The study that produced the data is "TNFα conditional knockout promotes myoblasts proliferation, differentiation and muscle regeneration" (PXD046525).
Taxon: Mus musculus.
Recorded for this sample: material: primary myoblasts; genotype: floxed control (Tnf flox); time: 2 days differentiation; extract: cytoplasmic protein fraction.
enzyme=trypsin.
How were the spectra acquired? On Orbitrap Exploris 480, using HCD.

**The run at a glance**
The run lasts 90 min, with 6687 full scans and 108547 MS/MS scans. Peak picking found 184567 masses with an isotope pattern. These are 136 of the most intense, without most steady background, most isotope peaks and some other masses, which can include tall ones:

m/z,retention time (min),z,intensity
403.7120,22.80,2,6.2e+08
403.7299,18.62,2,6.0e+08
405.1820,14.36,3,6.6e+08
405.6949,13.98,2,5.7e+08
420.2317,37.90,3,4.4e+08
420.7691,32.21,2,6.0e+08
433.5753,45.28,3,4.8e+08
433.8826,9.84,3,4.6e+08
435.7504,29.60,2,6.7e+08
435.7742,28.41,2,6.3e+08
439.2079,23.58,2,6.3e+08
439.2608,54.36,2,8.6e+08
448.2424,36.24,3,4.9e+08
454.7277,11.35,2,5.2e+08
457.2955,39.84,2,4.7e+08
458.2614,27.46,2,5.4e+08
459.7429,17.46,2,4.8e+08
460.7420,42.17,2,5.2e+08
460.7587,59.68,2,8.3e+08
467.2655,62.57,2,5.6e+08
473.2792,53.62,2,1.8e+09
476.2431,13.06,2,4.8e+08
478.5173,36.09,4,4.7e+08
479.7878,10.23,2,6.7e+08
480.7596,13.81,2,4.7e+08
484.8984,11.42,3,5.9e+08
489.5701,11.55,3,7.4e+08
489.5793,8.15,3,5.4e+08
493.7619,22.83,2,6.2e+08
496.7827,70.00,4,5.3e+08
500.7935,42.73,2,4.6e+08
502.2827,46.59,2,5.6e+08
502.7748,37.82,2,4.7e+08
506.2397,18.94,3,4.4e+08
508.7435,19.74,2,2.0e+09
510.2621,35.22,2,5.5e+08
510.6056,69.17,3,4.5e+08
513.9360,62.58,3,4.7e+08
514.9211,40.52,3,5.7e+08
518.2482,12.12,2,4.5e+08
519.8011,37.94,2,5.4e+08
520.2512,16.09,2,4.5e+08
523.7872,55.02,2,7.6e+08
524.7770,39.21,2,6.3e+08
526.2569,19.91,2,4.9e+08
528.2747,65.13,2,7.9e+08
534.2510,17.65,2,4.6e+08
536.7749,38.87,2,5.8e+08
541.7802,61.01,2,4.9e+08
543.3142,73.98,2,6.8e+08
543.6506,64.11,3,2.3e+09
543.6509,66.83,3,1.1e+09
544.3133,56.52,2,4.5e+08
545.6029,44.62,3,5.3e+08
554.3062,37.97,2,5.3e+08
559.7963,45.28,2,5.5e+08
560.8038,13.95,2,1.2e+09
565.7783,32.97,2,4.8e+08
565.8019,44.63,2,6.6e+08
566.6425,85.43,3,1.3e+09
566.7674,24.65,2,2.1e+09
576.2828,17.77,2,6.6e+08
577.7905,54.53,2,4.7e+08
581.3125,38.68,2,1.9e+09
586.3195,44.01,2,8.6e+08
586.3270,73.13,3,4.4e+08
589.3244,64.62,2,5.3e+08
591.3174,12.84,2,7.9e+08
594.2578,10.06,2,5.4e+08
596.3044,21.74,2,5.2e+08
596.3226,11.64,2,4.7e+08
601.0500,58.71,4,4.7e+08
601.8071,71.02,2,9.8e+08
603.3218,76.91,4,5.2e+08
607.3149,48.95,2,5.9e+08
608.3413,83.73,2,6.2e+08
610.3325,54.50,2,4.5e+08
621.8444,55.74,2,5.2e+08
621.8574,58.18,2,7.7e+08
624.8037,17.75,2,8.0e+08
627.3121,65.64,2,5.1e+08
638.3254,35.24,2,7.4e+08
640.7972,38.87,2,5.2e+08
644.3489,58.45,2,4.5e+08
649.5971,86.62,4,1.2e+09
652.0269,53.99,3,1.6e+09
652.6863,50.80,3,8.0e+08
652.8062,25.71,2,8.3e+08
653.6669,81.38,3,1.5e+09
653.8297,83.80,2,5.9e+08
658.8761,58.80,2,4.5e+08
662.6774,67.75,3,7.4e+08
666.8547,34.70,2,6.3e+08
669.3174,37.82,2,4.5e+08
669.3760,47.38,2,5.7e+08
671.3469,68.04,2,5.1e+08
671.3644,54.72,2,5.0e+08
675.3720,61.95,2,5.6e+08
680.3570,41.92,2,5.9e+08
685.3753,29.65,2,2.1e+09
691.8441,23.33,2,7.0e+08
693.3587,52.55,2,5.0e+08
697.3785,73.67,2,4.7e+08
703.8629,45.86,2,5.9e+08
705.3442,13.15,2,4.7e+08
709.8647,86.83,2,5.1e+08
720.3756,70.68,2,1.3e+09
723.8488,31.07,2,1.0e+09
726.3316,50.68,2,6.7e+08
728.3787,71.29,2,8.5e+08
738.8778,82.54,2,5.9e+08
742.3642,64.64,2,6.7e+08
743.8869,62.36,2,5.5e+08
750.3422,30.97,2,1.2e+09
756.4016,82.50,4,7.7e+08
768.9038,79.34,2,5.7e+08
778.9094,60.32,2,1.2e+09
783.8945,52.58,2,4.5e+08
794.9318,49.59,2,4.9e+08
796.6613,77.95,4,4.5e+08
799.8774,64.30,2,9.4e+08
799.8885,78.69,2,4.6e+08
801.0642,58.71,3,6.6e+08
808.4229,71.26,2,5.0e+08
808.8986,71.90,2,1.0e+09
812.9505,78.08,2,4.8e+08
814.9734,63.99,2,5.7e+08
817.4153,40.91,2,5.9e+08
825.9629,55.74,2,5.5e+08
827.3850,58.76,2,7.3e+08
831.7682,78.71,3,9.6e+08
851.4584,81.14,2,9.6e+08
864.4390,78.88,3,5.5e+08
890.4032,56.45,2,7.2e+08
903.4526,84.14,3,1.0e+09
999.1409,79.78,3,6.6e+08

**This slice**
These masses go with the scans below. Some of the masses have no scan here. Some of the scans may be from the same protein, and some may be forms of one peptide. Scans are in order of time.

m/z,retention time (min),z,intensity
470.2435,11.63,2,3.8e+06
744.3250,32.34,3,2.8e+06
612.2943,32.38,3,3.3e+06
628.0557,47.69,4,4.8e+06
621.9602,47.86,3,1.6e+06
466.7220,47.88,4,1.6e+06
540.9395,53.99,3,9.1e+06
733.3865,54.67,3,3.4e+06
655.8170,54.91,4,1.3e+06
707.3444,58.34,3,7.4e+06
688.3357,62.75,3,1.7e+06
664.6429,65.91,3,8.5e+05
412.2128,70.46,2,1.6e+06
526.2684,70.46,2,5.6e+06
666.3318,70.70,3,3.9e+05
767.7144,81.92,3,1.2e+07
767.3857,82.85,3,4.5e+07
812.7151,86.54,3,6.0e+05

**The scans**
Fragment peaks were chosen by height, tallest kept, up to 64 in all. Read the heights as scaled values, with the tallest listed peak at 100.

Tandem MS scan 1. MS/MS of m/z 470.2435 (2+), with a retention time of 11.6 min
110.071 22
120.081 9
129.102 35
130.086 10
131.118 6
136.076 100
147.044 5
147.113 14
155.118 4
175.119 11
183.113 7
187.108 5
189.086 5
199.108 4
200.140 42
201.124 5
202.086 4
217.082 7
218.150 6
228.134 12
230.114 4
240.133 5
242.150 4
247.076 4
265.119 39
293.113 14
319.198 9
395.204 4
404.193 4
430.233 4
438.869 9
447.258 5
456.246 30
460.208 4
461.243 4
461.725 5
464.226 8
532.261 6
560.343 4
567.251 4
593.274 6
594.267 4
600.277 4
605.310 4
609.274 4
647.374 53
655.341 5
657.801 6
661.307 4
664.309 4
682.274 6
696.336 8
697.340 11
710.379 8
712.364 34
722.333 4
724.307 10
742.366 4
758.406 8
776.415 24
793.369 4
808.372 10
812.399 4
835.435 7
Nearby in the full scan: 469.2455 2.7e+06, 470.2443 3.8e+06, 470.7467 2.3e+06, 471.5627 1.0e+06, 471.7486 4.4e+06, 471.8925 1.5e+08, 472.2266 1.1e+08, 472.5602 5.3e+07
Marked peaks: y1-H2O (129.102), y1-NH3 (130.086), immonium Y (136.076), y1 (147.113), internal-ES-CO (189.086), y2-H2O (200.140), y2-NH3 (201.124), internal-ES (217.082), y2 (218.150), internal-QT (230.114), internal-LQ (242.150), a2 (265.119), b2 (293.113), y3 (319.198), y4-NH3 (430.233), y4 (447.258), p-H2O++ (461.243), p-NH3++ (461.725), y5 (560.343), y6 (647.374), b6 (722.333), y7-H2O (758.406), y7 (776.415), b7 (793.369)
Peptide call: YESLQTAK, probability 99%

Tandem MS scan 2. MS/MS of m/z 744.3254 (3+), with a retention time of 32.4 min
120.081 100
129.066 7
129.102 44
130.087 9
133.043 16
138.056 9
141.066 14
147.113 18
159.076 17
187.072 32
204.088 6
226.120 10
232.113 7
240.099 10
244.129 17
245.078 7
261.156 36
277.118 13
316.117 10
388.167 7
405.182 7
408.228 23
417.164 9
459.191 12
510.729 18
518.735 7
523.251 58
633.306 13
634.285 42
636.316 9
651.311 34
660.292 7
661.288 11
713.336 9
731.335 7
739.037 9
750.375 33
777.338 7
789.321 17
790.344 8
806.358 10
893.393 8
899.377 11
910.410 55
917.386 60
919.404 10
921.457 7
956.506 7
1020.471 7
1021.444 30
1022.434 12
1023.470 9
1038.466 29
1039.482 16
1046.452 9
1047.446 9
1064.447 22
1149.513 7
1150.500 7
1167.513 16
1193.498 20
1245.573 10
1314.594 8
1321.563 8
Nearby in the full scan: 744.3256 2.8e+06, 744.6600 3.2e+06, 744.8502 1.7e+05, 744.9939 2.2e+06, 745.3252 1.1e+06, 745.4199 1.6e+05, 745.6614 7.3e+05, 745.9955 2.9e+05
Marked peaks: immonium F (120.081), y1-H2O (129.102), y1-NH3 (130.087), immonium C(cam) (133.043), y1 (147.113), a2 (159.076), b2 (187.072), y2-NH3 (244.129), internal-DE (245.078), y2 (261.156), internal-FE (277.118), b3 (316.117), internal-QC[Carbamidomethyl]V (388.167), y3 (408.228), b4 (417.164), b8++ (459.191), y4 (523.251), y5-NH3 (634.285), y5 (651.311), b6 (660.292), b11++ (661.288), y6 (750.375), y12-H2O++ (777.338), b7 (789.321), y7-NH3 (893.393), b8-H2O (899.377), y7 (910.410), b8 (917.386), y8-NH3 (1021.444), y8 (1038.466), b9-H2O (1046.452), b9-NH3 (1047.446), b9 (1064.447), y9-H2O (1149.513), y9-NH3 (1150.500), y9 (1167.513), b10 (1193.498), y10 (1314.594), b11 (1321.563)
Peptide call: ADETKDEQFEQC[Carbamidomethyl]VQN[Deamidated]FNK, probability 99%

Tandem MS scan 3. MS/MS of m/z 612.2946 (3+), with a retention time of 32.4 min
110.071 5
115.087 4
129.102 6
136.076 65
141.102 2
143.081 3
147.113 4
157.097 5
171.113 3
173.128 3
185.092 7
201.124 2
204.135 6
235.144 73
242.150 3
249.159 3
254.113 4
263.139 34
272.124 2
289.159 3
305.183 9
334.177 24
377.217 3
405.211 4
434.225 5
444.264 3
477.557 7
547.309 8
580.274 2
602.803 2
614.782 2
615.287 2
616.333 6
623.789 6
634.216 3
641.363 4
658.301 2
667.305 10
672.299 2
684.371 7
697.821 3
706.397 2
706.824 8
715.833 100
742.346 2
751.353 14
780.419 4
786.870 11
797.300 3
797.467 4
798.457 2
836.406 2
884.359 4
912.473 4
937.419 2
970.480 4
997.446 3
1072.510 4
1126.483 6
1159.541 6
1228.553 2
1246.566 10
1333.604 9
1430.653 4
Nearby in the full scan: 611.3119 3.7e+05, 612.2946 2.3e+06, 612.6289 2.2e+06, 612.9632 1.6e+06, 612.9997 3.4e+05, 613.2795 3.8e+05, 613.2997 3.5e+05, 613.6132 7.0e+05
Marked peaks: immonium H (110.071), internal-AA-CO (115.087), y1-H2O (129.102), immonium Y (136.076), internal-AA (143.081), y1 (147.113), internal-PS-CO (157.097), internal-VA (171.113), internal-PS (185.092), y2 (204.135), a2 (235.144), internal-VAA (242.150), internal-PSS-H2O (254.113), b2 (263.139), internal-PSS (272.124), y3 (305.183), b3 (334.177), a4 (377.217), b4 (405.211), y4 (434.225), y5 (547.309), y10++ (580.274), y11-H2O++ (614.782), y11-H2O++ iso1 (615.287), y11++ (623.789), internal-PSSSC[Carbamidomethyl]D (634.216), y12-H2O++ (658.301), y12++ (667.305), y6 (684.371), y13-H2O++ (706.824), y13++ (715.833), y14-H2O++ (742.346), y14++ (751.353), y7-NH3 (780.419), y15++ (786.870), y16++ (836.406), y8 (912.473), y9 (1072.510), y10 (1159.541), y11-H2O (1228.553), y11 (1246.566), y12 (1333.604), y13 (1430.653)
Peptide call: YVAAPSSSC[Carbamidomethyl]DLHLETGK, probability 99%

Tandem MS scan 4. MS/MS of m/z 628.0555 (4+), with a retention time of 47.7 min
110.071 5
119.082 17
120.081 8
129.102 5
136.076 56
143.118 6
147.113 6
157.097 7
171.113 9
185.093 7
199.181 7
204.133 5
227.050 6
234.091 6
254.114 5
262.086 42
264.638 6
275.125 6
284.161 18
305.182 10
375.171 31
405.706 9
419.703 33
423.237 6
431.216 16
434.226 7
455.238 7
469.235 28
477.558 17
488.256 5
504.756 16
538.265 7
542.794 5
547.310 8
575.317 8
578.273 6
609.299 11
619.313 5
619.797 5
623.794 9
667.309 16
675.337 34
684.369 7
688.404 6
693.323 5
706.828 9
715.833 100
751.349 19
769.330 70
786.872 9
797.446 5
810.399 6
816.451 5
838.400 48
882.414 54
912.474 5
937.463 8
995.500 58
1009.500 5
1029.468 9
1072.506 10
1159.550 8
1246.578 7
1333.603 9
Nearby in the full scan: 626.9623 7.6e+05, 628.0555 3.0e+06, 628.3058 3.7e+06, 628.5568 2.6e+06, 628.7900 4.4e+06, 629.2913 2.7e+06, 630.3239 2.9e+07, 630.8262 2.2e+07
Relative to scan 3, the neutral mass is about 674.33 Da heavier. The peaks in common include that scan's y10, y11, y11++, y12, y12++, y13++, y14++ and y15++. Moved by the same mass: scan 3's b2 to 937.463 (b8 here).
Marked peaks: immonium H (110.071), immonium F (120.081), y1-H2O (129.102), immonium Y (136.076), internal-VA-CO (143.118), y1 (147.113), internal-GV (157.097), internal-VA (171.113), internal-PS (185.093), y2 (204.133), b5++ (264.638), b2 (275.125), y3 (305.182), b7++ (419.703), b4 (431.216), y4 (434.226), b8++ (469.235), y13+++ (477.558), b9++ (504.756), y5 (547.310), y11++ (623.794), y12++ (667.309), b6 (675.337), y6 (684.369), y13-H2O++ (706.828), y13++ (715.833), y14++ (751.349), y15++ (786.872), y7 (797.446), b7 (838.400), y8 (912.474), b8 (937.463), y9 (1072.506), y10 (1159.550), y11 (1246.578), y12 (1333.603)
Peptide call: HHGVPFYVAAPSSSC[Carbamidomethyl]DLHLETGK, probability 99%
Probably mixed in: TC[Carbamidomethyl]LIC[Carbamidomethyl]ADTFR (2+), giving b2 (262.086), b3 (375.171), y3 (423.237), b4 (488.256), y4 (538.265), y5 (609.299), y6 (769.330), y7 (882.414), y8 (995.500)

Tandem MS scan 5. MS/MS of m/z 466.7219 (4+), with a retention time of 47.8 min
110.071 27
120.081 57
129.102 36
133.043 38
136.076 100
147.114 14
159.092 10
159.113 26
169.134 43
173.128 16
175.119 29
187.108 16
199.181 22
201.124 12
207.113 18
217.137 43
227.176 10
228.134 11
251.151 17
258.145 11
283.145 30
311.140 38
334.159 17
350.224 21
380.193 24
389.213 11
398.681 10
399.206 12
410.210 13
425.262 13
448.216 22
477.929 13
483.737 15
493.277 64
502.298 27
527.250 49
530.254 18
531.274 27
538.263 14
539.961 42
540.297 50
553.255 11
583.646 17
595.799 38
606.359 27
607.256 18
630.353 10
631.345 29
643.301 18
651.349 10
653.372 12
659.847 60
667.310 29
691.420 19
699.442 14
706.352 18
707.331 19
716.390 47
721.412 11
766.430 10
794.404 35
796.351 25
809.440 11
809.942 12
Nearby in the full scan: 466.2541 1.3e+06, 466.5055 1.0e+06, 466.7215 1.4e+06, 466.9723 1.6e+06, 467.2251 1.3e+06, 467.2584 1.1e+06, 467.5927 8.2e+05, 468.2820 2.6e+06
Marked peaks: immonium H (110.071), immonium F (120.081), immonium C(cam) (133.043), immonium Y (136.076), y1 (175.119), internal-SAV (258.145), a2 (283.145), b2 (311.140), y5++ (334.159), y6++ (398.681), y3 (399.206), b3 (410.210), y7++ (448.216), y8++ (483.737), y9++ (527.250), y4 (530.254), b4 (538.263), y10++ (607.256), b5 (651.349), y5 (667.310), y6 (796.351)
Peptide call: YFVQLC[Carbamidomethyl]SAVEHMHSR, probability 98%
Probably mixed in: HLEIIYEINQK (3+), giving y1 (147.114), b2 (251.151), b3 (380.193), y3 (389.213), b4 (493.277), y4 (502.298), b5 (606.359), y5 (631.345), y6 (794.404)

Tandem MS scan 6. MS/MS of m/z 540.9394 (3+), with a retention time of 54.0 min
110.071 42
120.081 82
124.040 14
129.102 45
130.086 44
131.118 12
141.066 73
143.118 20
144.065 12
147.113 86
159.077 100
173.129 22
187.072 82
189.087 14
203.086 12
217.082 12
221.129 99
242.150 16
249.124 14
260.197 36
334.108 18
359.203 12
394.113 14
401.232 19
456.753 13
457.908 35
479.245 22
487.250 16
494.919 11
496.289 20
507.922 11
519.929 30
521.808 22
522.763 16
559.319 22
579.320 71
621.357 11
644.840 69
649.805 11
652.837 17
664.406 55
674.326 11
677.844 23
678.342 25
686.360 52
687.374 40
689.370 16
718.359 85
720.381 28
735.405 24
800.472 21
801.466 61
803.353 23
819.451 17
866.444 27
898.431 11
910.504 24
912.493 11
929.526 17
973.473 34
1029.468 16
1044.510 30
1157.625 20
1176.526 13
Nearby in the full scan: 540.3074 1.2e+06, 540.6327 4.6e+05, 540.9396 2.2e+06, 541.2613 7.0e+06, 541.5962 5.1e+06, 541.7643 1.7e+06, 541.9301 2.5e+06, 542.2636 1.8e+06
Marked peaks: immonium H (110.071), immonium F (120.081), y1-H2O (129.102), y1-NH3 (130.086), y1 (147.113), a2 (221.129), internal-IAG (242.150), b2 (249.124), y9++ (522.763), y5 (674.326), y12-H2O++ (677.844), y12-H2O++ iso1 (678.342), y8 (973.473), y9 (1044.510)
Peptide call: TFQSIAGLEENFHK, probability 90%

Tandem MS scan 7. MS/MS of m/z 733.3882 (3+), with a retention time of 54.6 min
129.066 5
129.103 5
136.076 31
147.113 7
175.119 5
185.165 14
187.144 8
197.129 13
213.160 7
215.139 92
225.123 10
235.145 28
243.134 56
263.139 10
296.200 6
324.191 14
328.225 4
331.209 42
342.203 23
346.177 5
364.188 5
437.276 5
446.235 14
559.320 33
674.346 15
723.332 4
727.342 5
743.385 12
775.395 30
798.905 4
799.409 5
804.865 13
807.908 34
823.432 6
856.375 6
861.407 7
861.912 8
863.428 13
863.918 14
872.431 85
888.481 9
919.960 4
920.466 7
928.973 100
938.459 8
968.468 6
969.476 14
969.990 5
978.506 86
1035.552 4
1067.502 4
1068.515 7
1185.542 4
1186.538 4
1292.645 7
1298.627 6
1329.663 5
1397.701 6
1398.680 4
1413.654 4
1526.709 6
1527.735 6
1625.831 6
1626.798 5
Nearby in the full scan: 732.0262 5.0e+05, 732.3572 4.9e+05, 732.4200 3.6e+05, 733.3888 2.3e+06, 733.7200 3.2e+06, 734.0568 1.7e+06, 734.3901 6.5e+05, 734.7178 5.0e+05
Marked peaks: y1 (175.119), internal-IV-CO (185.165), internal-IV (213.160), a2 (215.139), b2-H2O (225.123), b2 (243.134), b3-H2O (324.191), y3 (331.209), b3 (342.203), b4-H2O (437.276), y4 (446.235), y5 (559.320), y6 (674.346), y13++ (743.385), y7 (775.395), y14-H2O++ (798.905), y14-H2O++ iso1 (799.409), y14++ (807.908), y15-H2O++ (863.428), y15-NH3++ (863.918), y15++ (872.431), y8 (888.481), y16-H2O++ (919.960), y16-NH3++ (920.466), y16++ (928.973), y17-NH3++ (969.990), y17++ (978.506), b9-H2O (1035.552), b11-H2O (1292.645), y12 (1329.663)
Peptide call: EIVIEERPSQELTDLN[Deamidated]GVR, probability 90%

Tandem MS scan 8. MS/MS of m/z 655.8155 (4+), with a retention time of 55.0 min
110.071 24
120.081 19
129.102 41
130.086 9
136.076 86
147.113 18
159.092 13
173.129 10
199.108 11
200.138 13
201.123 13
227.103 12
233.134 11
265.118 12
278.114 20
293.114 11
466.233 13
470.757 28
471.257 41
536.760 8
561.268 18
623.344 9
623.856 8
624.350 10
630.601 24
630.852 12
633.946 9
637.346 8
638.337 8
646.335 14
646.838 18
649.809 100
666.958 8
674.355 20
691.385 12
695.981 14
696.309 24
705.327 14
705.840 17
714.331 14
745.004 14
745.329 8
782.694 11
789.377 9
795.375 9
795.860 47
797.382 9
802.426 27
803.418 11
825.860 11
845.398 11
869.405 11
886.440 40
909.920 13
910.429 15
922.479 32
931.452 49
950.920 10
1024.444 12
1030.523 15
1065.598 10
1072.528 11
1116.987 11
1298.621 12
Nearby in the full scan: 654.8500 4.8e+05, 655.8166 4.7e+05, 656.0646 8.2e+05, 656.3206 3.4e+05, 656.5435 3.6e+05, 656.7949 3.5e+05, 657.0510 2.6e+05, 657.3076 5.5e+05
Marked peaks: y1-H2O (129.102), y1-NH3 (130.086), immonium Y (136.076), y1 (147.113), immonium W (159.092), internal-LS-CO (173.129), internal-EP-CO (199.108), internal-LS (201.123), internal-EP (227.103), internal-YE-CO (265.118), internal-YE (293.114), b8++ (466.233), y9++ (536.760), b5 (561.268), y11++ (649.809), b6 (674.355), y12-H2O++ (705.327), y12++ (714.331), y7 (789.377), y13++ (795.860), b7 (802.426), y14++ (845.398), y8-NH3 (869.405), y8 (886.440), y15++ (909.920), y15++ iso1 (910.429), b8 (931.452), b9 (1030.523), y9 (1072.528), y11 (1298.621)
Peptide call: KLSECLQEVYEPEWPGRDEANK, probability 99%

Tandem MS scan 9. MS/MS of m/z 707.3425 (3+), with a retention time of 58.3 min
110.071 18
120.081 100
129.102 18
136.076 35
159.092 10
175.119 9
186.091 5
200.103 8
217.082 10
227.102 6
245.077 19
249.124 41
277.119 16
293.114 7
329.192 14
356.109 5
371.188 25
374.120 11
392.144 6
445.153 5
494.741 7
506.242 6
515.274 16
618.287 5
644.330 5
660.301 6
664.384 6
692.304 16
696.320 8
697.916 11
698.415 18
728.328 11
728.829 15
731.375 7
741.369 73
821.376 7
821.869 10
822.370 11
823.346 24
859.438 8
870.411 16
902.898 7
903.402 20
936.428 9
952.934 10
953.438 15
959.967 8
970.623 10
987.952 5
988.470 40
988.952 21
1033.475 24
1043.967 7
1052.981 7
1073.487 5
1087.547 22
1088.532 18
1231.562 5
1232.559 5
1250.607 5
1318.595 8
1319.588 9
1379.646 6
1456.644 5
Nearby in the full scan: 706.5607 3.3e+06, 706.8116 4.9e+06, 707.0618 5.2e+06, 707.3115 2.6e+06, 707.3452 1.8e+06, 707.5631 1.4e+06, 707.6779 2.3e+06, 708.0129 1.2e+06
Marked peaks: immonium Y (136.076), immonium W (159.092), y1 (175.119), y3 (329.192), y6++ (371.188), b8++ (494.741), y4 (515.274), b5 (618.287), b6 (731.375), y6 (741.369), b7 (859.438), y7 (870.411), b15-NH3++ (936.428), y16-NH3++ (987.952), b8 (988.470), y8 (1033.475), b9 (1087.547), b10 (1250.607), b11 (1379.646)
Peptide call: KLSEC[Carbamidomethyl]LQEVYEPEWPGR, probability 99%
Probably mixed in: FEDEEAQAVYWHSSAHIMGEAMER (4+), giving b2 (277.119), b3 (392.144), y4 (506.242), y6 (692.304), y7 (823.346), y9 (1073.487), y11 (1231.562), y12 (1318.595)

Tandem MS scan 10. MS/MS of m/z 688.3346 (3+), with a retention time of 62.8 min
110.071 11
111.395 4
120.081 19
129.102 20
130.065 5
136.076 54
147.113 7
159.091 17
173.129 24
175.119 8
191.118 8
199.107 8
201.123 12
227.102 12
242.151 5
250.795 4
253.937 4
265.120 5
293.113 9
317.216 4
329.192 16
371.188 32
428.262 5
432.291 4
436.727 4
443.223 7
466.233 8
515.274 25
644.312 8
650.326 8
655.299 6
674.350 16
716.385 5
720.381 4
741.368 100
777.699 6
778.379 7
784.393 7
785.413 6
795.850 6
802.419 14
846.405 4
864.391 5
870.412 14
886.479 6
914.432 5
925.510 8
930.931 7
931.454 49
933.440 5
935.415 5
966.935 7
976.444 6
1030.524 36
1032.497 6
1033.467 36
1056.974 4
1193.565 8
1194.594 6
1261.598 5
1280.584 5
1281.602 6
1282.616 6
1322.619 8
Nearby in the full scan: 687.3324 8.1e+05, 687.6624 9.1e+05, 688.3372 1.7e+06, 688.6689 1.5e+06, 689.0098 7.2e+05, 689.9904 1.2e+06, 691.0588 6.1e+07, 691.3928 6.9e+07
Against scan 9, this peptide measures about 57.02 Da lighter. Shared peaks include that scan's y1, y3, y4, y6, y6++, y7 and y8. Moved by the same mass, divided by the ion's charge: that scan's b6 to 674.350, b7 to 802.419, b8 to 931.454, b8++ to 466.233, b9 to 1030.524.
Marked peaks: immonium Y (136.076), immonium W (159.091), internal-LS-CO (173.129), y1 (175.119), internal-EP-CO (199.107), internal-LS (201.123), internal-EP (227.102), internal-LQ (242.151), internal-YE-CO (265.120), internal-YE (293.113), y3 (329.192), y6++ (371.188), b8++ (466.233), y4 (515.274), y5 (644.312), b6 (674.350), y6 (741.368), b7-H2O (784.393), b7 (802.419), y7 (870.412), b8-NH3 (914.432), b8 (931.454), b9 (1030.524), y8 (1033.467), b10 (1193.565), y10 (1261.598), b11 (1322.619)
Peptide call: KLSECLQEVYEPEWPGR, probability 99%

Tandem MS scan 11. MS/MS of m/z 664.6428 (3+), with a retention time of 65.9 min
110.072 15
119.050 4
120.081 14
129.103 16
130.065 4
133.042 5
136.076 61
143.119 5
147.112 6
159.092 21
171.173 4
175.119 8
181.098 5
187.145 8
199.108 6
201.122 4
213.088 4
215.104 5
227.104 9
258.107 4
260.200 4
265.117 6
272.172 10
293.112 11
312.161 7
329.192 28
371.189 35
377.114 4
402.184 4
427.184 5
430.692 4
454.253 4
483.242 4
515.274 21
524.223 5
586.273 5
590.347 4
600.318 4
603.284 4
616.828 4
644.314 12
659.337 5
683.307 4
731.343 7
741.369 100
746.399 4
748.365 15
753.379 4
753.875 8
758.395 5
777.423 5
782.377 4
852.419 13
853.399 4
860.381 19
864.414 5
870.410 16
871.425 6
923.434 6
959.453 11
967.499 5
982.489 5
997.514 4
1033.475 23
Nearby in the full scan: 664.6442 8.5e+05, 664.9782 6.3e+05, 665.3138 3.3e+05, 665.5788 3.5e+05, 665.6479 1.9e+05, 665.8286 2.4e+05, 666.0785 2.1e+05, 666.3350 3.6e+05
Relative to scan 10, the neutral mass is about 71.08 Da lighter. Shared peaks include that scan's y1, y3, y4, y5, y6, y6++, y7 and y8. Moved by the same mass: that scan's b6 to 603.284 (b5 here), b7 to 731.343 (b6 here), b8 to 860.381 (b7 here), b9 to 959.453 (b8 here).
Marked peaks: immonium C(cam) (133.042), immonium Y (136.076), immonium W (159.092), y1 (175.119), internal-EP-CO (199.108), b2 (201.122), internal-EP (227.104), internal-QE (258.107), internal-YE-CO (265.117), internal-YE (293.112), b3-H2O (312.161), y3 (329.192), y6++ (371.189), internal-SEC[Carbamidomethyl] (377.114), internal-C[Carbamidomethyl]LQ (402.184), y4 (515.274), b5 (603.284), y5 (644.314), b6 (731.343), y6 (741.369), b7 (860.381), y7 (870.410), b8 (959.453), y8 (1033.475)
Peptide call: LSEC[Carbamidomethyl]LQEVYEPEWPGR, probability 99%

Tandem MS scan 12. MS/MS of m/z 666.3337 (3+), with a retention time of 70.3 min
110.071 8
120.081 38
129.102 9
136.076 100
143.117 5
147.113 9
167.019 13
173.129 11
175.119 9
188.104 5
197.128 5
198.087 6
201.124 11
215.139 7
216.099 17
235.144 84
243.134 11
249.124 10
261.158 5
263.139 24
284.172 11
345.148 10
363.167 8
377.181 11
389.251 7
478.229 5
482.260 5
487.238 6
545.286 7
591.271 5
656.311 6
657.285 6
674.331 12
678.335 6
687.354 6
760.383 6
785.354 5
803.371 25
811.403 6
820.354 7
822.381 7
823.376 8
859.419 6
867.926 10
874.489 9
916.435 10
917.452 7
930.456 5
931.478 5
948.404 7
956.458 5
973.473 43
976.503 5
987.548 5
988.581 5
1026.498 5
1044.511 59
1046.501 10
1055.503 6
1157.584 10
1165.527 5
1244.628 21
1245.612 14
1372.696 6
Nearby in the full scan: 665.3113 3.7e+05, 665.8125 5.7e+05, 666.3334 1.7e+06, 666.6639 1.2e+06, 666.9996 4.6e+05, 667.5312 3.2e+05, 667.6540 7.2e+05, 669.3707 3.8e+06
Against scan 6, this peptide measures about 376.18 Da heavier. The peaks in common include scan 6's y1, y5, y8 and y9.
Marked peaks: immonium H (110.071), immonium F (120.081), y1-H2O (129.102), immonium Y (136.076), y1 (147.113), internal-SI-CO (173.129), internal-NT-CO (188.104), internal-NT-H2O (198.087), internal-SI (201.124), internal-LE-CO (215.139), internal-NT (216.099), a2 (235.144), internal-LE (243.134), internal-TF (249.124), b2 (263.139), y2 (284.172), internal-NTF (363.167), b3 (377.181), b4 (478.229), y8++ (487.238), y4 (545.286), y5-H2O (656.311), y5 (674.331), y12-NH3++ (678.335), y13++ (760.383), y6-H2O (785.354), y6 (803.371), b7-H2O (822.381), b7-NH3 (823.376), y15-NH3++ (859.419), y15++ (867.926), y16++ (917.452), y8-NH3 (956.458), y8 (973.473), y9-H2O (1026.498), y9 (1044.511), y10 (1157.584), y11 (1244.628), y12 (1372.696)
Peptide call: YVNTFQSIAGLEENFHK, probability 99%

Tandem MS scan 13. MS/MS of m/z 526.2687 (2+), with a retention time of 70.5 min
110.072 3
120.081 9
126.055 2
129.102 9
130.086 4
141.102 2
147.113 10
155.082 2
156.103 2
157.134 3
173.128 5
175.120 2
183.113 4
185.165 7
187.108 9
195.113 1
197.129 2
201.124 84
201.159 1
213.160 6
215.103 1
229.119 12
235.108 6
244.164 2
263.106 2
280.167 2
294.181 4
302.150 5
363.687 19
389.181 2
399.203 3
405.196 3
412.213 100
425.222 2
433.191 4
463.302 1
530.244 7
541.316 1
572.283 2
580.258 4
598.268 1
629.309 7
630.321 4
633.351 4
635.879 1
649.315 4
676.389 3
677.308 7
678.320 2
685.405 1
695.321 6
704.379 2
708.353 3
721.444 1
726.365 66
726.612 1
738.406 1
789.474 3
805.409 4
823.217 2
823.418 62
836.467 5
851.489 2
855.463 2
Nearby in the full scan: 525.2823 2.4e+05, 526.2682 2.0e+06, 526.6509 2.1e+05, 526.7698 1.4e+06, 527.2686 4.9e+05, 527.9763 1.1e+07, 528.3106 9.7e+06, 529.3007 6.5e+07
Marked peaks: immonium F (120.081), y1-H2O (129.102), y1-NH3 (130.086), y1 (147.113), internal-PG (155.082), internal-PP (195.113), a2 (201.124), b2 (229.119), y2 (294.181), internal-PGF (302.150), y6++ (363.687), internal-PPGF (399.203), y7++ (412.213), y3 (425.222), internal-PGFM (433.191), internal-PPGFM (530.244), internal-PGFMF (580.258), y5 (629.309), internal-PPGFMF (677.308), y6 (726.365), y7 (823.418)
Peptide call: DLPPGFMFK, probability 99%

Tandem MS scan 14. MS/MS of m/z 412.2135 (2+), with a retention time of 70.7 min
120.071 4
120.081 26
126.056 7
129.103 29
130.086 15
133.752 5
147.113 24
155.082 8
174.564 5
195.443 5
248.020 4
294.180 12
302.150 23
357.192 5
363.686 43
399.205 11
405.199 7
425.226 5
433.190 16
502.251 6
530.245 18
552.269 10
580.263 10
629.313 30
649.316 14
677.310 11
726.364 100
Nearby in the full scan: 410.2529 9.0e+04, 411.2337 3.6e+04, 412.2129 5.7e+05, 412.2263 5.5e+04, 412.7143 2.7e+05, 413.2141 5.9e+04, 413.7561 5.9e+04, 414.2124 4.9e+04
Against scan 13, this peptide measures about 228.11 Da lighter. The two peak together, so the shorter may have broken off the longer in the ion source. Recurring here: that scan's y1, y2, y3, y5, y6 and y6++.
Marked peaks: immonium F (120.081), y1-H2O (129.103), y1-NH3 (130.086), y1 (147.113), internal-PG (155.082), y2 (294.180), internal-PGF (302.150), y6++ (363.686), b4 (399.205), y3 (425.226), internal-PGFM (433.190), a5 (502.251), b5 (530.245), internal-PGFMF (580.263), y5 (629.313), a6 (649.316), b6 (677.310), y6 (726.364)
Peptide call: PPGFMFK, probability 99%

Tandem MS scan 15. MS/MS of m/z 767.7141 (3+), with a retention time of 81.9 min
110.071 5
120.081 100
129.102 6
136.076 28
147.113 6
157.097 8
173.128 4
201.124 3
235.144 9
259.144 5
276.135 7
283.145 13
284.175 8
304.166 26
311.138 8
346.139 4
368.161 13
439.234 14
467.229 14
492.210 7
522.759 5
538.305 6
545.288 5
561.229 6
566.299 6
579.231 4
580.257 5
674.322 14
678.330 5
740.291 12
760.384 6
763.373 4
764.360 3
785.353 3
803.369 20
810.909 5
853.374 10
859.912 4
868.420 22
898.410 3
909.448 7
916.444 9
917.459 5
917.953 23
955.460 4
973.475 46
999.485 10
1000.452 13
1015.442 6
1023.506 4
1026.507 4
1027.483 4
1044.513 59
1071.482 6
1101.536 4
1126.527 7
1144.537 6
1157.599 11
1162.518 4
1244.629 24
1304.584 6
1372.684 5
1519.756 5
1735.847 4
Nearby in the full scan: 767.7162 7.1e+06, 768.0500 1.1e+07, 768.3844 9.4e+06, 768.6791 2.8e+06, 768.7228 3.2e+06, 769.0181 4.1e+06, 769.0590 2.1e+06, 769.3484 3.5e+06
Relative to scan 12, the neutral mass is about 304.14 Da heavier. The peaks in common include that scan's y5, y6, y8, y9, y10, y11, y12 and y13++.
Marked peaks: immonium H (110.071), immonium F (120.081), a2 (129.102), immonium Y (136.076), y1 (147.113), b2 (157.097), internal-SI-CO (173.128), internal-SI (201.124), internal-FQ (276.135), internal-FY-CO (283.145), y2 (284.175), b3 (304.166), internal-FY (311.138), internal-GFY (368.161), a4 (439.234), b4 (467.229), internal-N[Deamidated]TFQ (492.210), y9++ (522.759), a5 (538.305), y4 (545.288), b5 (566.299), y5 (674.322), y12-NH3++ (678.330), y13++ (760.384), b7-H2O (764.360), y6-H2O (785.353), y6 (803.369), y14++ (810.909), y15-NH3++ (859.912), y15++ (868.420), y16-NH3++ (909.448), y16++ (917.953), y8-H2O (955.460), y8 (973.475), y17++ (999.485), y9-H2O (1026.507), y9-NH3 (1027.483), y9 (1044.513), y19++ (1101.536), b10-H2O (1126.527), b10 (1144.537), y10 (1157.599), y11 (1244.629), y12 (1372.684), y13 (1519.756)
Peptide call: VGFYVN[Deamidated]TFQSIAGLEENFHK, probability 99%

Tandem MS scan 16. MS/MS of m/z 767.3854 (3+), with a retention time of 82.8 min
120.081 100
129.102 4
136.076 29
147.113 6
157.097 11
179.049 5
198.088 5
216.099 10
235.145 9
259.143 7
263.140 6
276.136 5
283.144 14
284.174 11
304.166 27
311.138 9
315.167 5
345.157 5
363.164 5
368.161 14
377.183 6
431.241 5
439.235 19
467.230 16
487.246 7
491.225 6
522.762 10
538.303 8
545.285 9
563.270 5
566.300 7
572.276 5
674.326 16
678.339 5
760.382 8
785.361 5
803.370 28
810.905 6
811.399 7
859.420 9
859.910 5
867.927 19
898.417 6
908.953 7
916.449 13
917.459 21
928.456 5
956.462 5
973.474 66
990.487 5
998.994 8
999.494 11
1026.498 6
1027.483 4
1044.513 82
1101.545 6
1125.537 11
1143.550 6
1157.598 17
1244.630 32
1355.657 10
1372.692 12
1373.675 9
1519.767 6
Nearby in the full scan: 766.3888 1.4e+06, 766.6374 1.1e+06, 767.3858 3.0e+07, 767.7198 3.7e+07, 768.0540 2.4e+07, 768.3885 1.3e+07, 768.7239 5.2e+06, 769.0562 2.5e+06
Against scan 15, the neutral mass is about 0.99 Da lighter. The peaks in common include scan 15's y9, y9++, y10, y11, y12, y13, y13++ and y14++. Moved by the same mass, divided by the ion's charge: scan 15's b10 to 1143.550, y15++ to 867.927, y16++ to 917.459, y17++ to 998.994.
Marked peaks: immonium F (120.081), a2 (129.102), immonium Y (136.076), y1 (147.113), b2 (157.097), internal-NT-H2O (198.088), internal-NT (216.099), internal-YV-CO (235.145), internal-YV (263.140), internal-FQ (276.136), internal-FY-CO (283.144), y2 (284.174), b3 (304.166), internal-FY (311.138), internal-VNT (315.167), internal-NTF-H2O (345.157), internal-NTF (363.164), internal-GFY (368.161), internal-YVN (377.183), y3 (431.241), a4 (439.235), b4 (467.230), y8++ (487.246), internal-NTFQ (491.225), y9++ (522.762), a5 (538.303), y4 (545.285), b5 (566.300), y5 (674.326), y12-NH3++ (678.339), y13++ (760.382), y6-H2O (785.361), y6 (803.370), y14++ (810.905), y15-NH3++ (859.420), y15++ (867.927), y16-NH3++ (908.953), y7 (916.449), y16++ (917.459), b8 (928.456), y8 (973.474), y17-NH3++ (990.487), y17++ (998.994), y17++ iso1 (999.494), y9-H2O (1026.498), y9-NH3 (1027.483), y9 (1044.513), b10-H2O (1125.537), b10 (1143.550), y10 (1157.598), y11 (1244.630), y12-NH3 (1355.657), y12 (1372.692), y13 (1519.767)
Peptide call: VGFYVNTFQSIAGLEENFHK, probability 99%

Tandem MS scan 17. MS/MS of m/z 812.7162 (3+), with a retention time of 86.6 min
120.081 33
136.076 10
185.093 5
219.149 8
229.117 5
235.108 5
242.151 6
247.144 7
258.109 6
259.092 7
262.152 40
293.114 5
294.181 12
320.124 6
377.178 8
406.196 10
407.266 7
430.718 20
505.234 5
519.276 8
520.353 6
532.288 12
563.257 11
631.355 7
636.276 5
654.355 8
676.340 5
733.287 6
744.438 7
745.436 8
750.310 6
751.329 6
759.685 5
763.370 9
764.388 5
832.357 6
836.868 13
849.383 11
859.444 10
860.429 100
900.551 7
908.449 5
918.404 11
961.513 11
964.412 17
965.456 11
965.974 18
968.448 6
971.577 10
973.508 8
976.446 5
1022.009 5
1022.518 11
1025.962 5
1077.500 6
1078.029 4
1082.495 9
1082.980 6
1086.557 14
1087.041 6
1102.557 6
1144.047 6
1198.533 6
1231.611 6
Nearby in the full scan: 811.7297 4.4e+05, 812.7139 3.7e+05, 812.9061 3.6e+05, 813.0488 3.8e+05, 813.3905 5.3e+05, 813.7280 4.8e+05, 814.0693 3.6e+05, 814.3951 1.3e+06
Marked peaks: immonium F (120.081), internal-PS (185.093), a2 (219.149), internal-DL (229.117), internal-LQ (242.151), b2 (247.144), internal-QE (258.109), internal-EE (259.092), y2 (262.152), y3 (377.178), y7++ (430.718), b4 (505.234), y4 (563.257), b5 (636.276), y5 (676.340), b6-NH3 (733.287), b6 (750.310), y6 (763.370), b7-NH3 (832.357), b7 (849.383), y7 (860.429), b8 (964.412), y8 (973.508), b9 (1077.500), y9 (1102.557), y10 (1231.611)
Peptide call: VFEEMNVDLQEELPSLWN[Deamidated]SR, probability 99%

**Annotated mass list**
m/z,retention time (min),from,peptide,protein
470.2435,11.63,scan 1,YESLQTAK,Bin1
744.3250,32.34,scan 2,ADETKDEQFEQC[Carbamidomethyl]VQN[Deamidated]FNK,Bin1
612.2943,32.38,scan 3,YVAAPSSSC[Carbamidomethyl]DLHLETGK,Mri1
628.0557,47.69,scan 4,HHGVPFYVAAPSSSC[Carbamidomethyl]DLHLETGK,Mri1
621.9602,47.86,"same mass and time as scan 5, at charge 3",YFVQLC[Carbamidomethyl]SAVEHMHSR,Nek6
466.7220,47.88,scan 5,YFVQLC[Carbamidomethyl]SAVEHMHSR,Nek6
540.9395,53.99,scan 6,TFQSIAGLEENFHK,Bin1
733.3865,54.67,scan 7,EIVIEERPSQELTDLN[Deamidated]GVR,Mri1
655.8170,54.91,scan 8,KLSECLQEVYEPEWPGRDEANK,Bin1
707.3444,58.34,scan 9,KLSEC[Carbamidomethyl]LQEVYEPEWPGR,Bin1
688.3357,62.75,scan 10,KLSECLQEVYEPEWPGR,Bin1
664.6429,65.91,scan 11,LSEC[Carbamidomethyl]LQEVYEPEWPGR,Bin1
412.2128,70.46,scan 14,PPGFMFK,Bin1
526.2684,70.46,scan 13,DLPPGFMFK,Bin1
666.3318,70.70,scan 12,YVNTFQSIAGLEENFHK,Bin1
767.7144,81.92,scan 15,VGFYVN[Deamidated]TFQSIAGLEENFHK,Bin1
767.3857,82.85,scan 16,VGFYVNTFQSIAGLEENFHK,Bin1
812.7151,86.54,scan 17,VFEEMNVDLQEELPSLWN[Deamidated]SR,Bin1

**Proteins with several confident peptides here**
- Scans 1, 2, 6, 8, 9, 10, 11, 12, 13, 14, 15, 16 and 17: 11 peptides of Myc box-dependent-interacting protein 1 (Bin1, O08539). These scans cover residues 36-53, 81-102, 157-164, 215-254 and 511-519 of its 588 residues.
- Scans 3, 4 and 7: 3 peptides of Methylthioribose-1-phosphate isomerase (Mri1, Q9CQT1). These scans cover residues 271-312 of its 369 residues.